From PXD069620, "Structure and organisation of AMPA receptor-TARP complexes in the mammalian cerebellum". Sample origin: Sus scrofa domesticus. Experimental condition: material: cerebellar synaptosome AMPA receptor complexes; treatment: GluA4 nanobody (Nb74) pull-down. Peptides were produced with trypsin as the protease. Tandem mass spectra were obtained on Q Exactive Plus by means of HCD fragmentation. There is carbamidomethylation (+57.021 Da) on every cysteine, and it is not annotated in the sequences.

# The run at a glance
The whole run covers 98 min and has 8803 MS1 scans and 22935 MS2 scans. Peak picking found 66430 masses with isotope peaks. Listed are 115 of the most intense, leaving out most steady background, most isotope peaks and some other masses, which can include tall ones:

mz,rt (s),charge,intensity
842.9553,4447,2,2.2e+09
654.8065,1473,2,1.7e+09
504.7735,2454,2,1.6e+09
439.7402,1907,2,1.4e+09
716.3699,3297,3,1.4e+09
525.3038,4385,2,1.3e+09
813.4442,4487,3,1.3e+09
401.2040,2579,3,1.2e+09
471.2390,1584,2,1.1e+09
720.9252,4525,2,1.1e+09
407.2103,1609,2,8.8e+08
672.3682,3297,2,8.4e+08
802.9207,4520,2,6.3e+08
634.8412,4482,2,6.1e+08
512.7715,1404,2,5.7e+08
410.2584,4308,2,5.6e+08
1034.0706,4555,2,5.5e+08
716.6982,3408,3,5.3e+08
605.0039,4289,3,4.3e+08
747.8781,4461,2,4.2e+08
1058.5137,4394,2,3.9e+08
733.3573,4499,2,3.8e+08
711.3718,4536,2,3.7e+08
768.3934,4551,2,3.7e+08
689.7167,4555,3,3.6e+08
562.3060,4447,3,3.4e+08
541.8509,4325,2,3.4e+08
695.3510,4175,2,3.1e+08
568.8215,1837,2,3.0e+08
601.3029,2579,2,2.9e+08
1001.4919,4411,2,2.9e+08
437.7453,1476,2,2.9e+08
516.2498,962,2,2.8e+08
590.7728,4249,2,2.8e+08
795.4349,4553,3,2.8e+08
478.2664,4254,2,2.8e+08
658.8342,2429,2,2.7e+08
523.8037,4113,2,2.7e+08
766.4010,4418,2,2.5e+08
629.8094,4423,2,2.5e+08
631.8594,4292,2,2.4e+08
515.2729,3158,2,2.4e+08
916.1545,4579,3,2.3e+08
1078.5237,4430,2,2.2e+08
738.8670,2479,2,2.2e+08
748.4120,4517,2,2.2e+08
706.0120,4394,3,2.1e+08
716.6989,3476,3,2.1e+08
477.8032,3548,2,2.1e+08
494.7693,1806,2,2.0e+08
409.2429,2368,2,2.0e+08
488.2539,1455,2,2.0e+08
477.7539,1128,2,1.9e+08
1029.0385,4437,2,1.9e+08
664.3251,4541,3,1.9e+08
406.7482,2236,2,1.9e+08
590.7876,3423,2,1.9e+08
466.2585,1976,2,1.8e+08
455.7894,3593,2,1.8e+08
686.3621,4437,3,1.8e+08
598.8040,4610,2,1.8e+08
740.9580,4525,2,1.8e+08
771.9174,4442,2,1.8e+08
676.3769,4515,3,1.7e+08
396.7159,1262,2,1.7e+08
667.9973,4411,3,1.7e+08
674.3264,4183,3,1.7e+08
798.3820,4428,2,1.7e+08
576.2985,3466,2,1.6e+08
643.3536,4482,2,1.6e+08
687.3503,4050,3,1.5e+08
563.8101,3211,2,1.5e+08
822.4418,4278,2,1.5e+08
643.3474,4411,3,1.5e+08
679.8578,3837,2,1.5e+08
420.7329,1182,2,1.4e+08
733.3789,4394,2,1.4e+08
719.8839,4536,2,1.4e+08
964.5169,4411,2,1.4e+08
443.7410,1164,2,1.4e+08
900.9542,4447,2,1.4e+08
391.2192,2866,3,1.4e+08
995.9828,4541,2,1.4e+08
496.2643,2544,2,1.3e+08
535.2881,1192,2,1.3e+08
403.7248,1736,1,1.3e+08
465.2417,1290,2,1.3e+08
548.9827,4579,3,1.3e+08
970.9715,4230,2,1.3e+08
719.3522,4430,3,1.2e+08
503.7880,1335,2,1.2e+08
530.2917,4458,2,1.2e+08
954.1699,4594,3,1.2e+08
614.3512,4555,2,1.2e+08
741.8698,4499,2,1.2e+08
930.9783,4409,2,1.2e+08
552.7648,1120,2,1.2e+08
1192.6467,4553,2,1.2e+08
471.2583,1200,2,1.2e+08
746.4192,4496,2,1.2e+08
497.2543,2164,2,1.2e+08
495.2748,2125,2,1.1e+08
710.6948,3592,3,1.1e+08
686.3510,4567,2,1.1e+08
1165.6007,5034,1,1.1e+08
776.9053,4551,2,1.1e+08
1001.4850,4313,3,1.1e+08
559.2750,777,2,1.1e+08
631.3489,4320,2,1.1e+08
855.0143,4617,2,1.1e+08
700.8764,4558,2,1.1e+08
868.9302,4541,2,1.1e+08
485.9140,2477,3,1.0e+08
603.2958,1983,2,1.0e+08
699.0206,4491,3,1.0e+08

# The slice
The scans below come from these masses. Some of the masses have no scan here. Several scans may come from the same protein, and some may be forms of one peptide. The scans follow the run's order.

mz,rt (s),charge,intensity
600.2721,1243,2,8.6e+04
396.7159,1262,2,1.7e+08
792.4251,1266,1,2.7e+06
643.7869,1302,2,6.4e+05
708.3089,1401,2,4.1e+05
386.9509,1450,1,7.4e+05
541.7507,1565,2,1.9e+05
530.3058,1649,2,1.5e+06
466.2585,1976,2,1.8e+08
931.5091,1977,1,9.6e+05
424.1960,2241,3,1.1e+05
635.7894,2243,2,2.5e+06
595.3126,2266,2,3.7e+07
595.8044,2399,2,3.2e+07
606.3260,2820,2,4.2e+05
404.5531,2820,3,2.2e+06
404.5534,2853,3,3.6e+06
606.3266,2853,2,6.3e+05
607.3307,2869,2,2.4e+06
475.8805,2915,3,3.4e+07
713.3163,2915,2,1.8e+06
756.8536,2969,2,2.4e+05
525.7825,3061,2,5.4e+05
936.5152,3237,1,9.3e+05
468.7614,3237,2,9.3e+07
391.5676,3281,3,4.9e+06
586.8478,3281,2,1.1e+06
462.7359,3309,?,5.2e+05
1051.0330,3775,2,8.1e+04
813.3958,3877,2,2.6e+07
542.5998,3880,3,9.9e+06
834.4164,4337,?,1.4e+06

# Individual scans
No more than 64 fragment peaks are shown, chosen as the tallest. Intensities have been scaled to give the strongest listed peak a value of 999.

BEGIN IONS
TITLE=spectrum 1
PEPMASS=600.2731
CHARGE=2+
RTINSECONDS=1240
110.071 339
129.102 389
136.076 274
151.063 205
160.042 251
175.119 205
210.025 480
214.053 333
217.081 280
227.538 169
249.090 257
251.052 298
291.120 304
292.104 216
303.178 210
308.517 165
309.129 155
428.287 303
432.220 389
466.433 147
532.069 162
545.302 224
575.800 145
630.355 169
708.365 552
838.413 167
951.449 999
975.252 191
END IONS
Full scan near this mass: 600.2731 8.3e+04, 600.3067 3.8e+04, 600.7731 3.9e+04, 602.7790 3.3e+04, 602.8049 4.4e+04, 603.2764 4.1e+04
Match: TM[Oxidation]NEYIEQR
Estimated probability: 99%
Fragment assignments: imm(Y) (136.08), y1+ (175.12), b2+ (249.09), y2+ (303.18), y3+ (432.22), y4+ (545.30), y5+ (708.37), y7+ (951.45)

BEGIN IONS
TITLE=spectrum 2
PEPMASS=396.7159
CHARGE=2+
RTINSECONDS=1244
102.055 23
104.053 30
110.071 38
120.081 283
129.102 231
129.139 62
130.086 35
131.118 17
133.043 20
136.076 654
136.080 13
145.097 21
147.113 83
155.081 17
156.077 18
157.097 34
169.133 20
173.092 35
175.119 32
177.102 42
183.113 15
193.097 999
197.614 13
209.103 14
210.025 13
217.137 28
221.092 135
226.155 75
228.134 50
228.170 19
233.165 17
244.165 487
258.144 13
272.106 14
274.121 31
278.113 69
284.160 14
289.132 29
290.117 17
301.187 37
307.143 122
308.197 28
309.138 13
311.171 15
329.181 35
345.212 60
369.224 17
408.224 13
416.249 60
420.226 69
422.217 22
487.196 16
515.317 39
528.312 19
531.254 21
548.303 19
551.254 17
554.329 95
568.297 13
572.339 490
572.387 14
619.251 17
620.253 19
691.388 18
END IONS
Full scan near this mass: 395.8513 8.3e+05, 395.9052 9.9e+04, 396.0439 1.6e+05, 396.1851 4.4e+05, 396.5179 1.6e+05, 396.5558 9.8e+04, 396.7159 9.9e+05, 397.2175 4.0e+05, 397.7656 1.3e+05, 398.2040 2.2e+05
Match: GYGVATPK
Estimated probability: 99%
Fragment assignments: y1-H2O+ (129.10), y1-NH3+ (130.09), imm(Y) (136.08), internal AT-CO (145.10), y1+ (147.11), internal AT-H2O (155.08), internal GV (157.10), internal AT (173.09), a2+ (193.10), b2+ (221.09), y2-H2O+ (226.16), internal GVA (228.13), y2+ (244.17), b3+ (278.11), internal GVAT (329.18), y3+ (345.21), y4+ (416.25), y5+ (515.32), b6-H2O+ (531.25), y6-H2O+ (554.33), y6+ (572.34)

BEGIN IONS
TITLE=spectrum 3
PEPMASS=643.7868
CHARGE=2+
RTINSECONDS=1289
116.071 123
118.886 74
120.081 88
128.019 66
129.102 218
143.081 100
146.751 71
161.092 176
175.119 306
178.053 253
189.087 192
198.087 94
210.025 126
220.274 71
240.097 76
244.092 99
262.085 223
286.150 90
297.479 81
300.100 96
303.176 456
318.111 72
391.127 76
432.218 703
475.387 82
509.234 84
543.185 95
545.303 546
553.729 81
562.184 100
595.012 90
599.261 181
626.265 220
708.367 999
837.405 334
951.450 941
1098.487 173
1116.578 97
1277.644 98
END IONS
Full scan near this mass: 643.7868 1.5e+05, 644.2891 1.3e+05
Against scan 1, the neutral mass is about 87.03 Da heavier. Shared peaks include scan 1's y1+, y2+, y3+, y4+, y5+ and y7+.
Match: STM[Oxidation]NEYIEQR
Estimated probability: 99%
Fragment assignments: a2+ (161.09), y1+ (175.12), b2+ (189.09), internal NE (244.09), internal M[Oxidation]N (262.09), y2-NH3+ (286.15), y2+ (303.18), b3-H2O+ (318.11), internal M[Oxidation]NE (391.13), y3+ (432.22), y4+ (545.30), b5-NH3+ (562.18), y5+ (708.37), y6+ (837.41), y7+ (951.45), y8+ (1098.49)

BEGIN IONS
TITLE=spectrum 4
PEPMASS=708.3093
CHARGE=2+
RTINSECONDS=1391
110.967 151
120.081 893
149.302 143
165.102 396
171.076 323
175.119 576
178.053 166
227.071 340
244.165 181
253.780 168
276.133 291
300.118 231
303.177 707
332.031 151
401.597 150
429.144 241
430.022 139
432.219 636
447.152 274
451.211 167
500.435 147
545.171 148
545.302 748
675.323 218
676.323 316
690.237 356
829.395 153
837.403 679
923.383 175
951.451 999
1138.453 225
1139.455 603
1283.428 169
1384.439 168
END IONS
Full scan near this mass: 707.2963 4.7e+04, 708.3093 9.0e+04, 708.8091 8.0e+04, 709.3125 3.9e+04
Against scan 3, this peptide measures about 129.05 Da heavier. The peaks in common include that scan's y1+, y2+, y3+, y4+, y6+ and y7+.
Match: ESTM[Oxidation]NEYIEQR
Estimated probability: 99%
Fragment assignments: y1+ (175.12), b3-H2O+ (300.12), y2+ (303.18), y3+ (432.22), b4-H2O+ (447.15), y4+ (545.30), b6-H2O+ (690.24), y6+ (837.40), y7+ (951.45)

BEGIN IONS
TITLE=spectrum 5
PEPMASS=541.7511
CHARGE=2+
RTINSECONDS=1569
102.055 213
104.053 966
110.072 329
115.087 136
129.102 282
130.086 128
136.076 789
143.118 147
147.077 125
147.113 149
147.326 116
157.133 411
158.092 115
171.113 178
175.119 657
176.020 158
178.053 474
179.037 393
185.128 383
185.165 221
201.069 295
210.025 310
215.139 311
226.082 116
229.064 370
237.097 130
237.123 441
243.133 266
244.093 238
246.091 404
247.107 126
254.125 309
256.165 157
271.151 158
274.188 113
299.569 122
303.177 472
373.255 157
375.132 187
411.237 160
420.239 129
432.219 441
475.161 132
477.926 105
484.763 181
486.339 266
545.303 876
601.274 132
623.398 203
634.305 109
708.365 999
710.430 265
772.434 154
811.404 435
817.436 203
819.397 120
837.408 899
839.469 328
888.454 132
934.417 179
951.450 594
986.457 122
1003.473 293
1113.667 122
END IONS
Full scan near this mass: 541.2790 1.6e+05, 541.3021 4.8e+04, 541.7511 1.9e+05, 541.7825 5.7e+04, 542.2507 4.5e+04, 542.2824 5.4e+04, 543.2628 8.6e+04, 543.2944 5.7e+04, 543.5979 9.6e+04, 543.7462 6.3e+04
Against scan 1, this peptide measures about 117.04 Da lighter. Recurring here: that scan's y1+, y2+, y3+, y4+, y5+ and y7+.
Match: MNEYIEQR
Estimated probability: 99%
Fragment assignments: imm(E) (102.06), imm(M) (104.05), imm(Y) (136.08), y1-NH3+ (158.09), y1+ (175.12), internal IE-CO (215.14), internal NE-H2O (226.08), b2-NH3+ (229.06), internal IE (243.13), internal NE (244.09), b2+ (246.09), y2+ (303.18), b3+ (375.13), y3+ (432.22), y4+ (545.30), y5+ (708.37), y6-H2O+ (819.40), y6+ (837.41), y7-NH3+ (934.42), y7+ (951.45)

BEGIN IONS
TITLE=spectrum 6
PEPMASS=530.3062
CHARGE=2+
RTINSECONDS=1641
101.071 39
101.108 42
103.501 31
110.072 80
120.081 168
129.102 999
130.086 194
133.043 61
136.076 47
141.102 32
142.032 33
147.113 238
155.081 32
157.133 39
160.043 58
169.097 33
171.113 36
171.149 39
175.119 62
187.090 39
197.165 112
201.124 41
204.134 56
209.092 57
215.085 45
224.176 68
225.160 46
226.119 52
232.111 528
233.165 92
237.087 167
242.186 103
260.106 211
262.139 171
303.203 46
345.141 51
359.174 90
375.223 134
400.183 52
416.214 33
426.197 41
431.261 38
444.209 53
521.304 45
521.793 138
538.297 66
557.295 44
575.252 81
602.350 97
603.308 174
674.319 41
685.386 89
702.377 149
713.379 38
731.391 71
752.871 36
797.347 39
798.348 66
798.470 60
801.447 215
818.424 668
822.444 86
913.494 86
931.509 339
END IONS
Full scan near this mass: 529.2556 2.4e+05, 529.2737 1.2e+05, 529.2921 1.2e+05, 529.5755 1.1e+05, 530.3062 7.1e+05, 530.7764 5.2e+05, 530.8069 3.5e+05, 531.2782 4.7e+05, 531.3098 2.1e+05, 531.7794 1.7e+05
Match: KLSEAGVLDK
Estimated probability: 99%
Fragment assignments: a1+ (101.11), y1-H2O+ (129.10), y1-NH3+ (130.09), y1+ (147.11), b2-H2O+ (224.18), b2-NH3+ (225.16), b2+ (242.19), y2+ (262.14), internal SEAG (345.14), y3+ (375.22), precursor-H2O++ (521.30), precursor-NH3++ (521.79), y6+ (602.35), b7+ (685.39), y7-H2O+ (713.38), y7+ (731.39), b8+ (798.47), y8+ (818.42), b9+ (913.49), y9+ (931.51)

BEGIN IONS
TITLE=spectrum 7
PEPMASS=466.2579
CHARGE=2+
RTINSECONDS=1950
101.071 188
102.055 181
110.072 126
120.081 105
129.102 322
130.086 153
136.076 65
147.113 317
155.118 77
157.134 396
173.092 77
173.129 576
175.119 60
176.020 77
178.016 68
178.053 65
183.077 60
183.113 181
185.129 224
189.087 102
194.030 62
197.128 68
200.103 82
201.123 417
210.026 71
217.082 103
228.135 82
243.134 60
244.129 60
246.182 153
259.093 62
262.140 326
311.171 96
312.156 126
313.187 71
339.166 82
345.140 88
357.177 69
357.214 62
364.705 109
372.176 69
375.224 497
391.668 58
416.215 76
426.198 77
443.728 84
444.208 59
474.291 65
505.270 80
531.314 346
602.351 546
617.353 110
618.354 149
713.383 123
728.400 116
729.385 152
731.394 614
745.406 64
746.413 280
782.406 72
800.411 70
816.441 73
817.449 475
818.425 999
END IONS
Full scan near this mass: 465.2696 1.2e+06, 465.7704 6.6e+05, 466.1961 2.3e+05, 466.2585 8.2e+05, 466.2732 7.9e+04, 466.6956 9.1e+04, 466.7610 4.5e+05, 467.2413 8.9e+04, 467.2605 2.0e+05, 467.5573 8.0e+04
Compared with scan 6, this peptide measures about 128.10 Da lighter. The peaks in common include that scan's y1+, y2+, y3+, y6+, y7+ and y8+.
Match: LSEAGVLDK
Estimated probability: 99%
Fragment assignments: imm(E) (102.06), y1-H2O+ (129.10), y1-NH3+ (130.09), y1+ (147.11), a2+ (173.13), b2-H2O+ (183.11), internal SE-CO (189.09), b2+ (201.12), internal SE (217.08), internal AGV (228.14), y2-H2O+ (244.13), y2+ (262.14), b3-H2O+ (312.16), internal SEAG (345.14), internal EAGV (357.18), y3-H2O+ (357.21), y3+ (375.22), y4+ (474.29), y5+ (531.31), y6+ (602.35), y7-H2O+ (713.38), y7+ (731.39), y8-H2O+ (800.41), y8+ (818.43)

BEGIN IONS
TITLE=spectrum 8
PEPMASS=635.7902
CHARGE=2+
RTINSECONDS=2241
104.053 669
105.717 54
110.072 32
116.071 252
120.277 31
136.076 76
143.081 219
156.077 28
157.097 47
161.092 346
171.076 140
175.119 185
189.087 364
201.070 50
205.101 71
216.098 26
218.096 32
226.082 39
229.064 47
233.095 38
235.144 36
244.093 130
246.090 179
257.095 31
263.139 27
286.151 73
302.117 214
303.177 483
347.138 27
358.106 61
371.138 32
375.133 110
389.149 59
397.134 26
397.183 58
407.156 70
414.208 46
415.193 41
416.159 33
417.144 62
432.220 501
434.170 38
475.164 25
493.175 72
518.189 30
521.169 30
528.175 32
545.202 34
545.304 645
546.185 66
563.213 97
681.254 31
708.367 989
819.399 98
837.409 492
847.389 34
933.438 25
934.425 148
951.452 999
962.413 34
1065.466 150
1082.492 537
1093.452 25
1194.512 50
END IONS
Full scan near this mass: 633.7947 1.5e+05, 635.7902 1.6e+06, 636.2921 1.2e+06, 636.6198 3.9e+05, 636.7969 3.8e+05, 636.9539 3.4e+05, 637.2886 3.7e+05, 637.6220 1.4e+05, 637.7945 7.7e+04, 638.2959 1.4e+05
Relative to scan 3, this peptide measures about 15.99 Da lighter. Recurring here: that scan's b2+, y1+, y2+, y3+, y4+, y5+, y6+ and y7+. Shifted by that mass: that scan's y8+ to 1082.49.
Match: STMNEYIEQR
Estimated probability: 99%
Fragment assignments: imm(M) (104.05), imm(Y) (136.08), a2+ (161.09), b2-H2O+ (171.08), y1+ (175.12), b2+ (189.09), internal TM-CO (205.10), internal NE-CO (216.10), internal MN-CO (218.10), internal NE-H2O (226.08), internal TM (233.10), internal NE (244.09), internal MN (246.09), y2-NH3+ (286.15), b3-H2O+ (302.12), y2+ (303.18), internal TMN (347.14), internal MNE (375.13), internal NEY (407.16), y3-H2O+ (414.21), y3-NH3+ (415.19), b4-H2O+ (416.16), b4-NH3+ (417.14), y3+ (432.22), b4+ (434.17), b5-H2O+ (545.20), y4+ (545.30), b5-NH3+ (546.19), b5+ (563.21), y5+ (708.37), y6-H2O+ (819.40), y6+ (837.41), y7-H2O+ (933.44), y7-NH3+ (934.43), y7+ (951.45), y8-NH3+ (1065.47), y8+ (1082.49)

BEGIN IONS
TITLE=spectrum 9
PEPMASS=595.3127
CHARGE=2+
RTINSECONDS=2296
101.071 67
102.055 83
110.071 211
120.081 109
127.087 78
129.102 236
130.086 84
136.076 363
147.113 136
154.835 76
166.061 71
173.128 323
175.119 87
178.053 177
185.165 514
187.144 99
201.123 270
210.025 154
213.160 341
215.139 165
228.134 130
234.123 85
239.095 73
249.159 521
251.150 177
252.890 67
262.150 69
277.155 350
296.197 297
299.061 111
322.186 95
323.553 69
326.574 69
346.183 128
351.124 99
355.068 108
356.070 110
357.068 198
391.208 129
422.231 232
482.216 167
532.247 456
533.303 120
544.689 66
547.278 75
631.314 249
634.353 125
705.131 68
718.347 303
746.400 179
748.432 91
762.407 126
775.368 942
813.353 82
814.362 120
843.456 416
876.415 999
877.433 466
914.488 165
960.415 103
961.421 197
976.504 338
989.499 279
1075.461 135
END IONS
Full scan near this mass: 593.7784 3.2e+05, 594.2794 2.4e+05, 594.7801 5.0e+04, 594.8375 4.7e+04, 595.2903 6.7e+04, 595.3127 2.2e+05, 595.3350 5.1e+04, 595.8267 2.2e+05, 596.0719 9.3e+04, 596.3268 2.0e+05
Match: LSITGSVGENGR
Estimated probability: 99%
Fragment assignments: imm(E) (102.06), a2+ (173.13), y1+ (175.12), b2+ (201.12), b3-H2O+ (296.20), y3+ (346.18), y5+ (532.25), y6+ (631.31), y7+ (718.35), y8+ (775.37), y9+ (876.42), y10+ (989.50)

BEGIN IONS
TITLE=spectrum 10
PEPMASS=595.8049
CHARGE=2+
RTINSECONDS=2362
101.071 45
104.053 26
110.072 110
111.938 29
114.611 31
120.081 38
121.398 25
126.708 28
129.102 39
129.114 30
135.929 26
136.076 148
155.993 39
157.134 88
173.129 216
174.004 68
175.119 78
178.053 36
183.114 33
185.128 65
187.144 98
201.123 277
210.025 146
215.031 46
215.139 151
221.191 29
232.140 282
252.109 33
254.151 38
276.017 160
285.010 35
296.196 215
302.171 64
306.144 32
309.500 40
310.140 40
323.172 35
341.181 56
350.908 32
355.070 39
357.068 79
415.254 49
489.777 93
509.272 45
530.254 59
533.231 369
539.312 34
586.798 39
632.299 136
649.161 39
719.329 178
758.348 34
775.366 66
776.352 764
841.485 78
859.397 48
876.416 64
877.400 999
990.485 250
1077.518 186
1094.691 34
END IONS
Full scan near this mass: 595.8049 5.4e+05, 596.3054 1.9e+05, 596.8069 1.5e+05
Relative to scan 9, the neutral mass is about 0.98 Da heavier. Recurring here: that scan's b2+ and y1+. Moved by the same mass: that scan's y5+ to 533.23, y6+ to 632.30, y7+ to 719.33, y8+ to 776.35, y9+ to 877.40.
Match: LSITGSVGEN[Deamidated]GR
Estimated probability: 98%
Fragment assignments: imm(R) (129.11), a2+ (173.13), y1+ (175.12), b2-H2O+ (183.11), internal IT-CO (187.14), b2+ (201.12), internal IT (215.14), y2+ (232.14), b3-H2O+ (296.20), internal SIT (302.17), b4+ (415.25), y11-H2O++ (530.25), y5+ (533.23), precursor-H2O++ (586.80), y6+ (632.30), y7+ (719.33), y8-H2O+ (758.35), y8+ (776.35), y9-H2O+ (859.40), y9+ (877.40), y10+ (990.49), y11+ (1077.52)

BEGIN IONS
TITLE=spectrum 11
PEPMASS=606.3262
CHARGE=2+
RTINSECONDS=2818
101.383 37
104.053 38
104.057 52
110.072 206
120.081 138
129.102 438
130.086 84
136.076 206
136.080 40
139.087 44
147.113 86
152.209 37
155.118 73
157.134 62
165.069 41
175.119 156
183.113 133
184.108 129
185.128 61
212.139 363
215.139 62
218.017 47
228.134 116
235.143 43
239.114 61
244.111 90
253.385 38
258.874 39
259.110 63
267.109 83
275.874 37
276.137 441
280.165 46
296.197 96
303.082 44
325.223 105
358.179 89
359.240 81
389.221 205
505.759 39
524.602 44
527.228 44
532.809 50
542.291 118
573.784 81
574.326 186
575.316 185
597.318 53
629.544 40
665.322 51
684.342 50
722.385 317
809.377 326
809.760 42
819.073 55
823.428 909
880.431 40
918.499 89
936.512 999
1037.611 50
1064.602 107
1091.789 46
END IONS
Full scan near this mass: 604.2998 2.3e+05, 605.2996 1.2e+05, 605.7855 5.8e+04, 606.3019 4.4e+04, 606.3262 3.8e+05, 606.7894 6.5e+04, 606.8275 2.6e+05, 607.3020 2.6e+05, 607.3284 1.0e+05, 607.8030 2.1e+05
Match: M[Oxidation]KLTFSEAIR
Estimated probability: 99%
Fragment assignments: imm(M) (104.05), imm(F) (120.08), internal AI-CO (157.13), y1+ (175.12), internal AI (185.13), b2-CH4SO+ (212.14), internal LT (215.14), b2-NH3+ (259.11), b2+ (276.14), b3-CH4SO+ (325.22), y3+ (359.24), b3+ (389.22), y9++ (532.81), precursor-CH4SO++ (574.33), y5+ (575.32), precursor-H2O++ (597.32), y6+ (722.39), y7+ (823.43), y8-H2O+ (918.50), y8+ (936.51), y9+ (1064.60)

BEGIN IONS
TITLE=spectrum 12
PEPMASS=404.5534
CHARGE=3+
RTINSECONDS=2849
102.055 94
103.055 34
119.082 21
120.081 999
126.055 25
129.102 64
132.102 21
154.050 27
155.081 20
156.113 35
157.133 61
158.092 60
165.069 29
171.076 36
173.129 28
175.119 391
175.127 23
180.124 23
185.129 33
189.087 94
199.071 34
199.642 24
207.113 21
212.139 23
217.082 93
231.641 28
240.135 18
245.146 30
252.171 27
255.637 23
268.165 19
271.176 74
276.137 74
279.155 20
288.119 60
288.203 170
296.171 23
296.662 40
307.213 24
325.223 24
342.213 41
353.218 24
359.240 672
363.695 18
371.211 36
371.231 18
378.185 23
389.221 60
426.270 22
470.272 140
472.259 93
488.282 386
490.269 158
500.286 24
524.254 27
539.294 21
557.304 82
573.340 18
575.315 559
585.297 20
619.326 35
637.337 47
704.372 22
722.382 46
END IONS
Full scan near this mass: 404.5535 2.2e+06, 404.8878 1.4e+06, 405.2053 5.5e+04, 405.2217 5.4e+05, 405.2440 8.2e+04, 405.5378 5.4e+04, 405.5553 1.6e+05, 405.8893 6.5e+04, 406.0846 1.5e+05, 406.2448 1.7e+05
The same neutral mass as scan 11, in a different charge state. The peaks in common include scan 11's b2+, b3+, y1+, y3+, y5+ and y6+.
Match: M[Oxidation]KLTFSEAIR
Estimated probability: 99%
Fragment assignments: imm(E) (102.06), imm(F) (120.08), internal AI-CO (157.13), y1-NH3+ (158.09), y1+ (175.12), y3++ (180.12), internal AI (185.13), internal SE-CO (189.09), internal SE-H2O (199.07), b2-CH4SO+ (212.14), internal SE (217.08), y2-NH3+ (271.18), b2+ (276.14), y5-H2O++ (279.16), internal SEA (288.12), y2+ (288.20), b3-CH4SO+ (325.22), y3-NH3+ (342.21), y3+ (359.24), b3-H2O+ (371.21), b3+ (389.22), b4-CH4SO+ (426.27), y4-H2O+ (470.27), b4-H2O+ (472.26), y4+ (488.28), b4+ (490.27), y5-H2O+ (557.30), b5-CH4SO+ (573.34), y5+ (575.32), b5-H2O+ (619.33), b5+ (637.34), y6-H2O+ (704.37), y6+ (722.38)

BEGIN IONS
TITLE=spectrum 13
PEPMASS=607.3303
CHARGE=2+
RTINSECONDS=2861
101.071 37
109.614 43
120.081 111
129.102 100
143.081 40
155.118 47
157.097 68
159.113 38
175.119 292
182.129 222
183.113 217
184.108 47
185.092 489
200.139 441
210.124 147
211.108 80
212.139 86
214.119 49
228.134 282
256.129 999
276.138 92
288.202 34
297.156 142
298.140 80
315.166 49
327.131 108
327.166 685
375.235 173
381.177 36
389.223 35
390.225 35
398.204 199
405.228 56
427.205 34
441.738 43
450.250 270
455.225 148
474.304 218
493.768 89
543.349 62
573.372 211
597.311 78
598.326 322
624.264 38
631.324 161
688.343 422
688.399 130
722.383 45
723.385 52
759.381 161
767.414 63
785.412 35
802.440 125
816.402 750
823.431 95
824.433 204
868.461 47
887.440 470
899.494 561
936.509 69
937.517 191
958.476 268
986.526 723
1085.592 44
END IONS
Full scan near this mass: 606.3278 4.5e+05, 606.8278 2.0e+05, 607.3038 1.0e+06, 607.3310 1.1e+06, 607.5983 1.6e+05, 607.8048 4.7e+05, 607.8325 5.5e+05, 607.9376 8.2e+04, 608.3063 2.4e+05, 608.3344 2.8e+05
Match: M[Oxidation]KLTFSEAIR isolated at M+2
Estimated probability: 65%
Fragment assignments: imm(F) (120.08), y1+ (175.12), b2-CH4SO+ (212.14), b2+ (276.14), y2+ (288.20), b3+ (389.22), b7++ (427.21), y6+ (722.38), y6+ iso1 (723.39), y7+ (823.43), y7+ iso1 (824.43), y8+ (936.51), y8+ iso1 (937.52)

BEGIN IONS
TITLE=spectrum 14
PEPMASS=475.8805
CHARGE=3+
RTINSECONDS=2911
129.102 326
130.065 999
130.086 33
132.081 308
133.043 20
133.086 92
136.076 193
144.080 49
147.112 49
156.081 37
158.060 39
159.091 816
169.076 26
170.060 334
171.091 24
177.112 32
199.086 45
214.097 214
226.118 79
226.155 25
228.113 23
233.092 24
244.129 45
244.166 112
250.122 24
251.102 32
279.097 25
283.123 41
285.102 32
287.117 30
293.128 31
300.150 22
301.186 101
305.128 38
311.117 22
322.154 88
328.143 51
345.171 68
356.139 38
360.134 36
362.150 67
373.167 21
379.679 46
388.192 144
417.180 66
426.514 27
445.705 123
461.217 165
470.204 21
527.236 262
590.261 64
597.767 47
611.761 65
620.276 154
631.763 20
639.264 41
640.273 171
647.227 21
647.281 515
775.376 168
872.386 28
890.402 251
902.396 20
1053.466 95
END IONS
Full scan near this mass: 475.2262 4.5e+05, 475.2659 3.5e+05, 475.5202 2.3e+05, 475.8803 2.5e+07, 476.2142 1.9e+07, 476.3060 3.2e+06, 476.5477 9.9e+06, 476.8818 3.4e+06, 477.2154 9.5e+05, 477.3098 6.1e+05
Match: WWYDKGECGPK
Estimated probability: 99%
Fragment assignments: y1-H2O+ (129.10), y1-NH3+ (130.09), imm(C(cam)) (133.04), imm(Y) (136.08), y1+ (147.11), imm(W) (159.09), y2-H2O+ (226.16), internal DK (244.13), y2+ (244.17), internal YD-CO (251.10), internal YD (279.10), y5-NH3++ (287.12), y3+ (301.19), a2+ (345.17), b2+ (373.17), y7-NH3++ (379.68), y7++ (388.19), y8++ (445.71), y4+ (461.22), precursor-NH3+++ (470.20), y9++ (527.24), y5+ (590.26), y10-NH3++ (611.76), y10++ (620.28), y6+ (647.28), y7+ (775.38), y8-H2O+ (872.39), y8+ (890.40), y9+ (1053.47)

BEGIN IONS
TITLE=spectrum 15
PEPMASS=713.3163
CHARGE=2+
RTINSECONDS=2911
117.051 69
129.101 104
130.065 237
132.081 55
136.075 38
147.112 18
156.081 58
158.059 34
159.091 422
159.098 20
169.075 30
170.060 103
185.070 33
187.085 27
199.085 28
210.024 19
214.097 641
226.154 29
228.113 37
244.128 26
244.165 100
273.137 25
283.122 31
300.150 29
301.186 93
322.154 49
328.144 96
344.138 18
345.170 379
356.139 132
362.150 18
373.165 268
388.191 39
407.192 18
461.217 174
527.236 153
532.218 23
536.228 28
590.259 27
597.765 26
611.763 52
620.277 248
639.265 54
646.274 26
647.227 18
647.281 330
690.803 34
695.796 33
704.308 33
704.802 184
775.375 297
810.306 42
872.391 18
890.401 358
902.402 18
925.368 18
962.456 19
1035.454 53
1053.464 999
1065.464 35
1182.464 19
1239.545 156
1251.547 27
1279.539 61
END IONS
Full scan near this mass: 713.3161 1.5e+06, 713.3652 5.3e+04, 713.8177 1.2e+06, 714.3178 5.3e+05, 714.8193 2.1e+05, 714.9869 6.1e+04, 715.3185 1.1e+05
Same neutral mass as scan 14, at another charge and at about the same time. Recurring here: scan 14's y5+, y6+, y7+, y7++, y8+, y9+, y9++ and y10++.
Match: WWYDKGECGPK
Estimated probability: 99%
Fragment assignments: y1-H2O+ (129.10), imm(Y) (136.08), y1+ (147.11), imm(W) (159.09), y2-H2O+ (226.15), internal DK (244.13), y2+ (244.17), y3+ (301.19), a2+ (345.17), b2+ (373.17), y7++ (388.19), internal YDK (407.19), y4+ (461.22), y9++ (527.24), b3+ (536.23), y5+ (590.26), y10-NH3++ (611.76), y10++ (620.28), y6+ (647.28), precursor-H2O++ (704.31), precursor-NH3++ (704.80), y7+ (775.38), y8-H2O+ (872.39), y8+ (890.40), y9-H2O+ (1035.45), y9+ (1053.46), b9+ (1182.46), y10+ (1239.55)

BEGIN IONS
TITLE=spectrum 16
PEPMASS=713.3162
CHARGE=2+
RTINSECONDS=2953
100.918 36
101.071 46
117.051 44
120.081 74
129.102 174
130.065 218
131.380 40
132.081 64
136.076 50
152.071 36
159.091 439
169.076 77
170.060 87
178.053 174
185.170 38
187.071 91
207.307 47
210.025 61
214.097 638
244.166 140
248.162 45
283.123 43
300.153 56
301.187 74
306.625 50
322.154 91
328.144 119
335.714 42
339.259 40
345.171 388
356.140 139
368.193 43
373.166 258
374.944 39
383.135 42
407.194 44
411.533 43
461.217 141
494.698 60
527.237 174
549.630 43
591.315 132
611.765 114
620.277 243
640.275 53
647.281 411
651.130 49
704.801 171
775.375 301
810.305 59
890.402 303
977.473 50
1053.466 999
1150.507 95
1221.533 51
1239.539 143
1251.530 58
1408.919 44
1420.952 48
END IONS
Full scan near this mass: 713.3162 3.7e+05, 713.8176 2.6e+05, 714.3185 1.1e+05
Same precursor as scan 15. The peaks in common include scan 15's y4+, y6+, y7+, y8+, y9+, y9++, y10+ and y10++.
Match: WWYDKGECGPK
Estimated probability: 99%
Fragment assignments: y1-H2O+ (129.10), imm(Y) (136.08), imm(W) (159.09), internal GE (187.07), y2+ (244.17), y3+ (301.19), a2+ (345.17), b2+ (373.17), internal YDK (407.19), y4+ (461.22), y9++ (527.24), y10-NH3++ (611.77), y10++ (620.28), y6+ (647.28), precursor-NH3++ (704.80), y7+ (775.38), y8+ (890.40), y9+ (1053.47), y10-H2O+ (1221.53), y10+ (1239.54)

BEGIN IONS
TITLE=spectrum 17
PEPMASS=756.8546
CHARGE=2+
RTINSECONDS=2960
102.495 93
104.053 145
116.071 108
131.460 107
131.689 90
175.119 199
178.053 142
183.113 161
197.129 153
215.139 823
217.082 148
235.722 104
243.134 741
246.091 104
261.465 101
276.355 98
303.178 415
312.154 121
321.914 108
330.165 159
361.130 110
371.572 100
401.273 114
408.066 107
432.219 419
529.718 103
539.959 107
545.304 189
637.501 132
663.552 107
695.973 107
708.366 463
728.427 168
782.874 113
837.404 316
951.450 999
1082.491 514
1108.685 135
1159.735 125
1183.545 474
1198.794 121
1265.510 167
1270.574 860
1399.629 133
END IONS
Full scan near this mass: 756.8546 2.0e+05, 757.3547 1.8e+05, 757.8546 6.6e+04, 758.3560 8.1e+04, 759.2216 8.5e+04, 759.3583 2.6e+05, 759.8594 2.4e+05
Relative to scan 8, the neutral mass is about 242.13 Da heavier. Recurring here: that scan's y1+, y2+, y3+, y4+, y5+, y6+, y7+ and y8+.
Match: LESTMNEYIEQR
Estimated probability: 99%
Fragment assignments: imm(M) (104.05), y1+ (175.12), a2+ (215.14), internal ES (217.08), b2+ (243.13), internal MN (246.09), y2+ (303.18), b3-H2O+ (312.15), b3+ (330.17), y3+ (432.22), y4+ (545.30), y5+ (708.37), y6+ (837.40), y7+ (951.45), y8+ (1082.49), y9+ (1183.55), y10+ (1270.57), y11+ (1399.63)

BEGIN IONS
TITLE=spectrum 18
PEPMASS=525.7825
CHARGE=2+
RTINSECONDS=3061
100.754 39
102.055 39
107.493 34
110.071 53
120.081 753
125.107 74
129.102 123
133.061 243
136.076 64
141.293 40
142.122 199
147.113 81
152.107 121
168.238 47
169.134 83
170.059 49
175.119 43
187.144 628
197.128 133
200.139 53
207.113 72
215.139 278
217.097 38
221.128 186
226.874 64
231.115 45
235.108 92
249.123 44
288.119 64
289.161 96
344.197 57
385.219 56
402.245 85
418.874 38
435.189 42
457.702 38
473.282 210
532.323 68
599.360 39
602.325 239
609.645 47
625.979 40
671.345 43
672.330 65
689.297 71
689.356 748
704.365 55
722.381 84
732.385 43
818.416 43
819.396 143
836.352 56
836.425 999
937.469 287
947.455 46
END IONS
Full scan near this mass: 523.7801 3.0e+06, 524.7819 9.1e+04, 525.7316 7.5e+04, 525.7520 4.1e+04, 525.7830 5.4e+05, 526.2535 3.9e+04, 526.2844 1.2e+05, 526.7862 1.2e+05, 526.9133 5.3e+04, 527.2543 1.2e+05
Match: LTFSEAIRN
Estimated probability: 99%
Fragment assignments: imm(E) (102.06), imm(F) (120.08), y1+ (133.06), a2+ (187.14), b2-H2O+ (197.13), internal FS-CO (207.11), b2+ (215.14), internal FS-H2O (217.10), internal TF-CO (221.13), internal TF-H2O (231.12), internal FS (235.11), internal TF (249.12), internal SEA (288.12), y2+ (289.16), b3-H2O+ (344.20), y3-NH3+ (385.22), y3+ (402.25), internal FSEA (435.19), y4+ (473.28), y5+ (602.33), y6-H2O+ (671.35), y6-NH3+ (672.33), y6+ (689.36), y7-H2O+ (818.42), y7-NH3+ (819.40), y7+ (836.43), y8+ (937.47)

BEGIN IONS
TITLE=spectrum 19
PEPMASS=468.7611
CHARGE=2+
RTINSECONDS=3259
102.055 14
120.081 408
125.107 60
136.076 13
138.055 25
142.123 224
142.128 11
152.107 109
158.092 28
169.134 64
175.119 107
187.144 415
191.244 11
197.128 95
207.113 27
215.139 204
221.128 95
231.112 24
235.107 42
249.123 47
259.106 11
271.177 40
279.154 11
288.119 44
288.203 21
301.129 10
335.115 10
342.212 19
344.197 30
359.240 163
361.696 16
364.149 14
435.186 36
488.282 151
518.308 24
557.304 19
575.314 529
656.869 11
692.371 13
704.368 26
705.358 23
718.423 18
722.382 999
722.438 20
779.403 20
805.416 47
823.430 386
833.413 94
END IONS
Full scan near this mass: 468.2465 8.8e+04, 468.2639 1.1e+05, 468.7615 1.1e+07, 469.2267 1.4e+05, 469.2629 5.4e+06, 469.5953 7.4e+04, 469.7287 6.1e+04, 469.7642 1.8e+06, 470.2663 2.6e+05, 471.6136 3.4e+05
Compared with scan 18, the neutral mass is about 114.04 Da lighter. Recurring here: scan 18's b2+. Moved by the same mass: that scan's y2+ to 175.12 (y1+ here), y3+ to 288.20 (y2+ here), y4+ to 359.24 (y3+ here), y5+ to 488.28 (y4+ here), y6+ to 575.31 (y5+ here).
Match: LTFSEAIR
Estimated probability: 99%
Fragment assignments: imm(E) (102.06), imm(F) (120.08), y1-NH3+ (158.09), y1+ (175.12), a2+ (187.14), b2-H2O+ (197.13), internal FS-CO (207.11), b2+ (215.14), internal TF-CO (221.13), internal TF-H2O (231.11), internal FS (235.11), internal TF (249.12), y2-NH3+ (271.18), y5-H2O++ (279.15), internal SEA (288.12), y2+ (288.20), y3-NH3+ (342.21), b3-H2O+ (344.20), y3+ (359.24), y6++ (361.70), internal FSE (364.15), internal FSEA (435.19), y4+ (488.28), y5-H2O+ (557.30), y5+ (575.31), y6-H2O+ (704.37), y6-NH3+ (705.36), y6+ (722.38), y7-H2O+ (805.42), y7+ (823.43)

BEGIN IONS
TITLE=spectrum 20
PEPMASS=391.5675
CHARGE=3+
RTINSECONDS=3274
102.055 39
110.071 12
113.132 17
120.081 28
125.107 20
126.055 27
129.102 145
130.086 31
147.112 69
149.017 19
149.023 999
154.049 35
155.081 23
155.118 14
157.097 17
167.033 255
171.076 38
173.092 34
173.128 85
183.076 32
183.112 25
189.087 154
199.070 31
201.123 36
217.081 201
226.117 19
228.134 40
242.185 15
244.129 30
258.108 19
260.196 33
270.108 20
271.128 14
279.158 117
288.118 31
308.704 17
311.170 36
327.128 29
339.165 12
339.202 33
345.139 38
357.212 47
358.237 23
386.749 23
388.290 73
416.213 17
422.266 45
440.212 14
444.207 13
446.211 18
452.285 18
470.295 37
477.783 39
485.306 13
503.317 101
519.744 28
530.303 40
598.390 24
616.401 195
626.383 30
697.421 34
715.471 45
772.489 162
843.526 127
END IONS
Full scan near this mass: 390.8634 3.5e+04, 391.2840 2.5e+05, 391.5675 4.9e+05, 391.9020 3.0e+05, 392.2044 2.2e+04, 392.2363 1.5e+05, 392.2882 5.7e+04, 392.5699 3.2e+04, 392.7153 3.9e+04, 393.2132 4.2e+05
Relative to scan 7, this peptide measures about 241.18 Da heavier. Recurring here: that scan's b2+ and y1+. Moved by the same mass: that scan's y2+ to 503.32 (y4+ here), y3+ to 616.40 (y5+ here), y4+ to 715.47 (y6+ here), y5+ to 772.49 (y7+ here), y6+ to 843.53 (y8+ here).
Match: LSEAGVLDKLK
Estimated probability: 99%
Fragment assignments: imm(E) (102.06), y1-H2O+ (129.10), y1-NH3+ (130.09), y1+ (147.11), a2+ (173.13), b2-H2O+ (183.11), b2+ (201.12), internal AGV (228.13), y2-H2O+ (242.19), internal EAG (258.11), y2+ (260.20), internal SEA-H2O (270.11), internal SEA (288.12), y5++ (308.70), internal SEAG (345.14), internal LDK (357.21), y6++ (358.24), y7++ (386.75), y3+ (388.29), y8++ (422.27), b5-H2O+ (440.21), internal LDKL (470.30), y9-H2O++ (477.78), y4-H2O+ (485.31), y4+ (503.32), y10++ (530.30), y5-H2O+ (598.39), y5+ (616.40), y6+ (715.47), y7+ (772.49), y8+ (843.53)

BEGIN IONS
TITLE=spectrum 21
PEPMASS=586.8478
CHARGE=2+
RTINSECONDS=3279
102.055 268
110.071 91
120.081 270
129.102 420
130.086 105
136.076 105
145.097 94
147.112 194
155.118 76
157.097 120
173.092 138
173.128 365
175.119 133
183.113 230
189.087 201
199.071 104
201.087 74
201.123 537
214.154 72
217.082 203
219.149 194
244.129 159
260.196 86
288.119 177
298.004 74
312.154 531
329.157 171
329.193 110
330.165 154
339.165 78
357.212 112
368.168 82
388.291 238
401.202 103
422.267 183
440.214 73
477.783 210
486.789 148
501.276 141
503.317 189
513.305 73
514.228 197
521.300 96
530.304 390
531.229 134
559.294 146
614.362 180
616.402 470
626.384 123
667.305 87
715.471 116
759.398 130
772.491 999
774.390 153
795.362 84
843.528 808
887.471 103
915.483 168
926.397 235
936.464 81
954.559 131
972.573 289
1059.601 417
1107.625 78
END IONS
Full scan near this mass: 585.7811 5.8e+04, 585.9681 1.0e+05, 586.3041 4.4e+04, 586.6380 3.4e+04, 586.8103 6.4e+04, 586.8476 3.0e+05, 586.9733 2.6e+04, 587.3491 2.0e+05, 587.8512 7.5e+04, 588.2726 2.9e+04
Same neutral mass as scan 20, in a different charge state and at about the same time. The peaks in common include that scan's y3+, y4+, y5+, y6+, y7+, y8+, y8++ and y10++.
Match: LSEAGVLDKLK
Estimated probability: 99%
Fragment assignments: imm(E) (102.06), y1-H2O+ (129.10), y1-NH3+ (130.09), y1+ (147.11), internal GV (157.10), internal EA-CO (173.09), a2+ (173.13), b2-H2O+ (183.11), internal SE-CO (189.09), internal SE-H2O (199.07), internal EA (201.09), b2+ (201.12), internal SE (217.08), internal DK (244.13), y2+ (260.20), internal SEA (288.12), b3-H2O+ (312.15), b3+ (330.17), internal LDK (357.21), y3+ (388.29), b4+ (401.20), y8++ (422.27), b5-H2O+ (440.21), y9-H2O++ (477.78), y9++ (486.79), y4+ (503.32), y10-H2O++ (521.30), y10++ (530.30), y5+ (616.40), y6+ (715.47), y7+ (772.49), y8+ (843.53), y9-H2O+ (954.56), y9+ (972.57), y10+ (1059.60)

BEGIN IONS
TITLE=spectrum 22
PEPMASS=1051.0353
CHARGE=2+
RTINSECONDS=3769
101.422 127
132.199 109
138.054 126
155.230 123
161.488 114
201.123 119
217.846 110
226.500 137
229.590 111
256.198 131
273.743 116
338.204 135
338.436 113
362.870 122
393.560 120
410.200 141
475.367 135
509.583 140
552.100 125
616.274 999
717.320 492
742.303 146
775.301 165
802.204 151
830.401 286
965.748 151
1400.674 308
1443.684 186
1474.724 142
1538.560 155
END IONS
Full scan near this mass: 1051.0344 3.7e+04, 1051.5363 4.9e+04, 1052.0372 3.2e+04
Match: LSITGSVGEN[Deamidated]GRVLTPDCPK
Estimated probability: 70%
Fragment assignments: b2+ (201.12), y5+ (616.27), y6+ (717.32), y7+ (830.40), y13+ (1443.68)

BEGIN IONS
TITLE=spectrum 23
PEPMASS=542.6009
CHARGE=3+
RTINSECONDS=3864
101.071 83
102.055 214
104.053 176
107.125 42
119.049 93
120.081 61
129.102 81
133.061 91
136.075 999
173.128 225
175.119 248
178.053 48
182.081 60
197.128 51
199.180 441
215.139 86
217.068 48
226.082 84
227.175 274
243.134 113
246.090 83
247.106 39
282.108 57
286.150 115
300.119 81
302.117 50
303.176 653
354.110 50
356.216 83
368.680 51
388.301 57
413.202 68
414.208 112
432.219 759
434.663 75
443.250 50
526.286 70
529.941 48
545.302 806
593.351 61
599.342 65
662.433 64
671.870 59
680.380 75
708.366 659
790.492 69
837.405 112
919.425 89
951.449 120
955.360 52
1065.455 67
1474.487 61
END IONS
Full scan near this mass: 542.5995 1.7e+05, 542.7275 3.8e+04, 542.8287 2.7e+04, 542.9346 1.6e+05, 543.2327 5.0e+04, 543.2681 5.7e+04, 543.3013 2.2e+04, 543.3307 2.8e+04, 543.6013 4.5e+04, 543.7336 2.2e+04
Compared with scan 17, the neutral mass is about 113.09 Da heavier. Shared peaks include that scan's y1+, y2+, y3+, y4+, y5+, y6+ and y7+. Shifted by that mass: scan 17's b2+ to 356.22 (b3+ here), b3+ to 443.25 (b4+ here).
Match: LLESTMNEYIEQR
Estimated probability: 99%
Fragment assignments: imm(Q) (101.07), imm(E) (102.06), imm(M) (104.05), imm(Y) (136.08), y1+ (175.12), a2+ (199.18), internal LE-CO (215.14), b2+ (227.18), internal LE (243.13), internal MN (246.09), y2-NH3+ (286.15), y2+ (303.18), b3+ (356.22), y3-H2O+ (414.21), y3+ (432.22), b4+ (443.25), b5-H2O+ (526.29), y4+ (545.30), y5+ (708.37), y6+ (837.41), y7+ (951.45), y8-NH3+ (1065.46)

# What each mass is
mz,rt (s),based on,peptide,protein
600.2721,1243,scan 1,TM[Oxidation]NEYIEQR,Glutamate receptor (A0A480ECV5)
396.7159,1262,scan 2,GYGVATPK,Glutamate receptor (A0A480ECV5)
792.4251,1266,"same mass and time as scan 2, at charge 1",GYGVATPK,Glutamate receptor (A0A480ECV5)
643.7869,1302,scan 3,STM[Oxidation]NEYIEQR,Glutamate receptor (A0A480ECV5)
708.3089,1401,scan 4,ESTM[Oxidation]NEYIEQR,Glutamate receptor (A0A480ECV5)
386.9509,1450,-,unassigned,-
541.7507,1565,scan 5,MNEYIEQR,Glutamate receptor (A0A480ECV5)
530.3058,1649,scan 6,KLSEAGVLDK,Glutamate receptor (A0A480ECV5)
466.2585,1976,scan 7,LSEAGVLDK,Glutamate receptor (A0A480ECV5)
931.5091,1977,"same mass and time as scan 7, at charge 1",LSEAGVLDK,Glutamate receptor (A0A480ECV5)
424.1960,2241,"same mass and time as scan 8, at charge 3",STMNEYIEQR,Glutamate receptor (A0A480ECV5)
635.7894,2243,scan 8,STMNEYIEQR,Glutamate receptor (A0A480ECV5)
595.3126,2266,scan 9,LSITGSVGENGR,Glutamate receptor (A0A480ECV5)
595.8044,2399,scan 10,LSITGSVGEN[Deamidated]GR,Glutamate receptor (A0A480ECV5)
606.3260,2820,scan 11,M[Oxidation]KLTFSEAIR,Glutamate receptor (A0A480ECV5)
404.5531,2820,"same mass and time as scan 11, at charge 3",M[Oxidation]KLTFSEAIR,Glutamate receptor (A0A480ECV5)
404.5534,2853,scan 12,M[Oxidation]KLTFSEAIR,Glutamate receptor (A0A480ECV5)
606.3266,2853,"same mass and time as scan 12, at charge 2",M[Oxidation]KLTFSEAIR,Glutamate receptor (A0A480ECV5)
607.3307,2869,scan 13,M[Oxidation]KLTFSEAIR isolated at M+2 (uncertain),"Glutamate receptor (A0A480ECV5), if the peptide is right"
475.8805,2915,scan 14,WWYDKGECGPK,Glutamate receptor (A0A480ECV5)
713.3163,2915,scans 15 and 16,WWYDKGECGPK,Glutamate receptor (A0A480ECV5)
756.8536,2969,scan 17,LESTMNEYIEQR,Glutamate receptor (A0A480ECV5)
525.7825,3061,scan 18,LTFSEAIRN,Glutamate receptor (A0A480ECV5)
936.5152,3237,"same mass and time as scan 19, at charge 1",LTFSEAIR,Glutamate receptor (A0A480ECV5)
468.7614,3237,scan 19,LTFSEAIR,Glutamate receptor (A0A480ECV5)
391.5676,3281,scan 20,LSEAGVLDKLK,Glutamate receptor (A0A480ECV5)
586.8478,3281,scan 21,LSEAGVLDKLK,Glutamate receptor (A0A480ECV5)
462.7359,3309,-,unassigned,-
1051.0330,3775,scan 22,LSITGSVGEN[Deamidated]GRVLTPDCPK (uncertain),"Glutamate receptor (A0A480ECV5), if the peptide is right"
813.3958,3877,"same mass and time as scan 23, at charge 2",LLESTMNEYIEQR,Glutamate receptor (A0A480ECV5)
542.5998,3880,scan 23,LLESTMNEYIEQR,Glutamate receptor (A0A480ECV5)
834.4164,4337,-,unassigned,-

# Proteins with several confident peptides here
- Scans 1, 2, 3, 4, 5, 6, 7, 8, 9, 10, 11, 12, 14, 15, 16, 17, 18, 19, 20, 21 and 23: 15 peptides of Glutamate receptor (A0A480ECV5). These scans cover residues 725-737, 753-760, 774-785, 788-798, 847-857 and 861-872 of its 902 residues. Scans 13 and 22 may belong here too.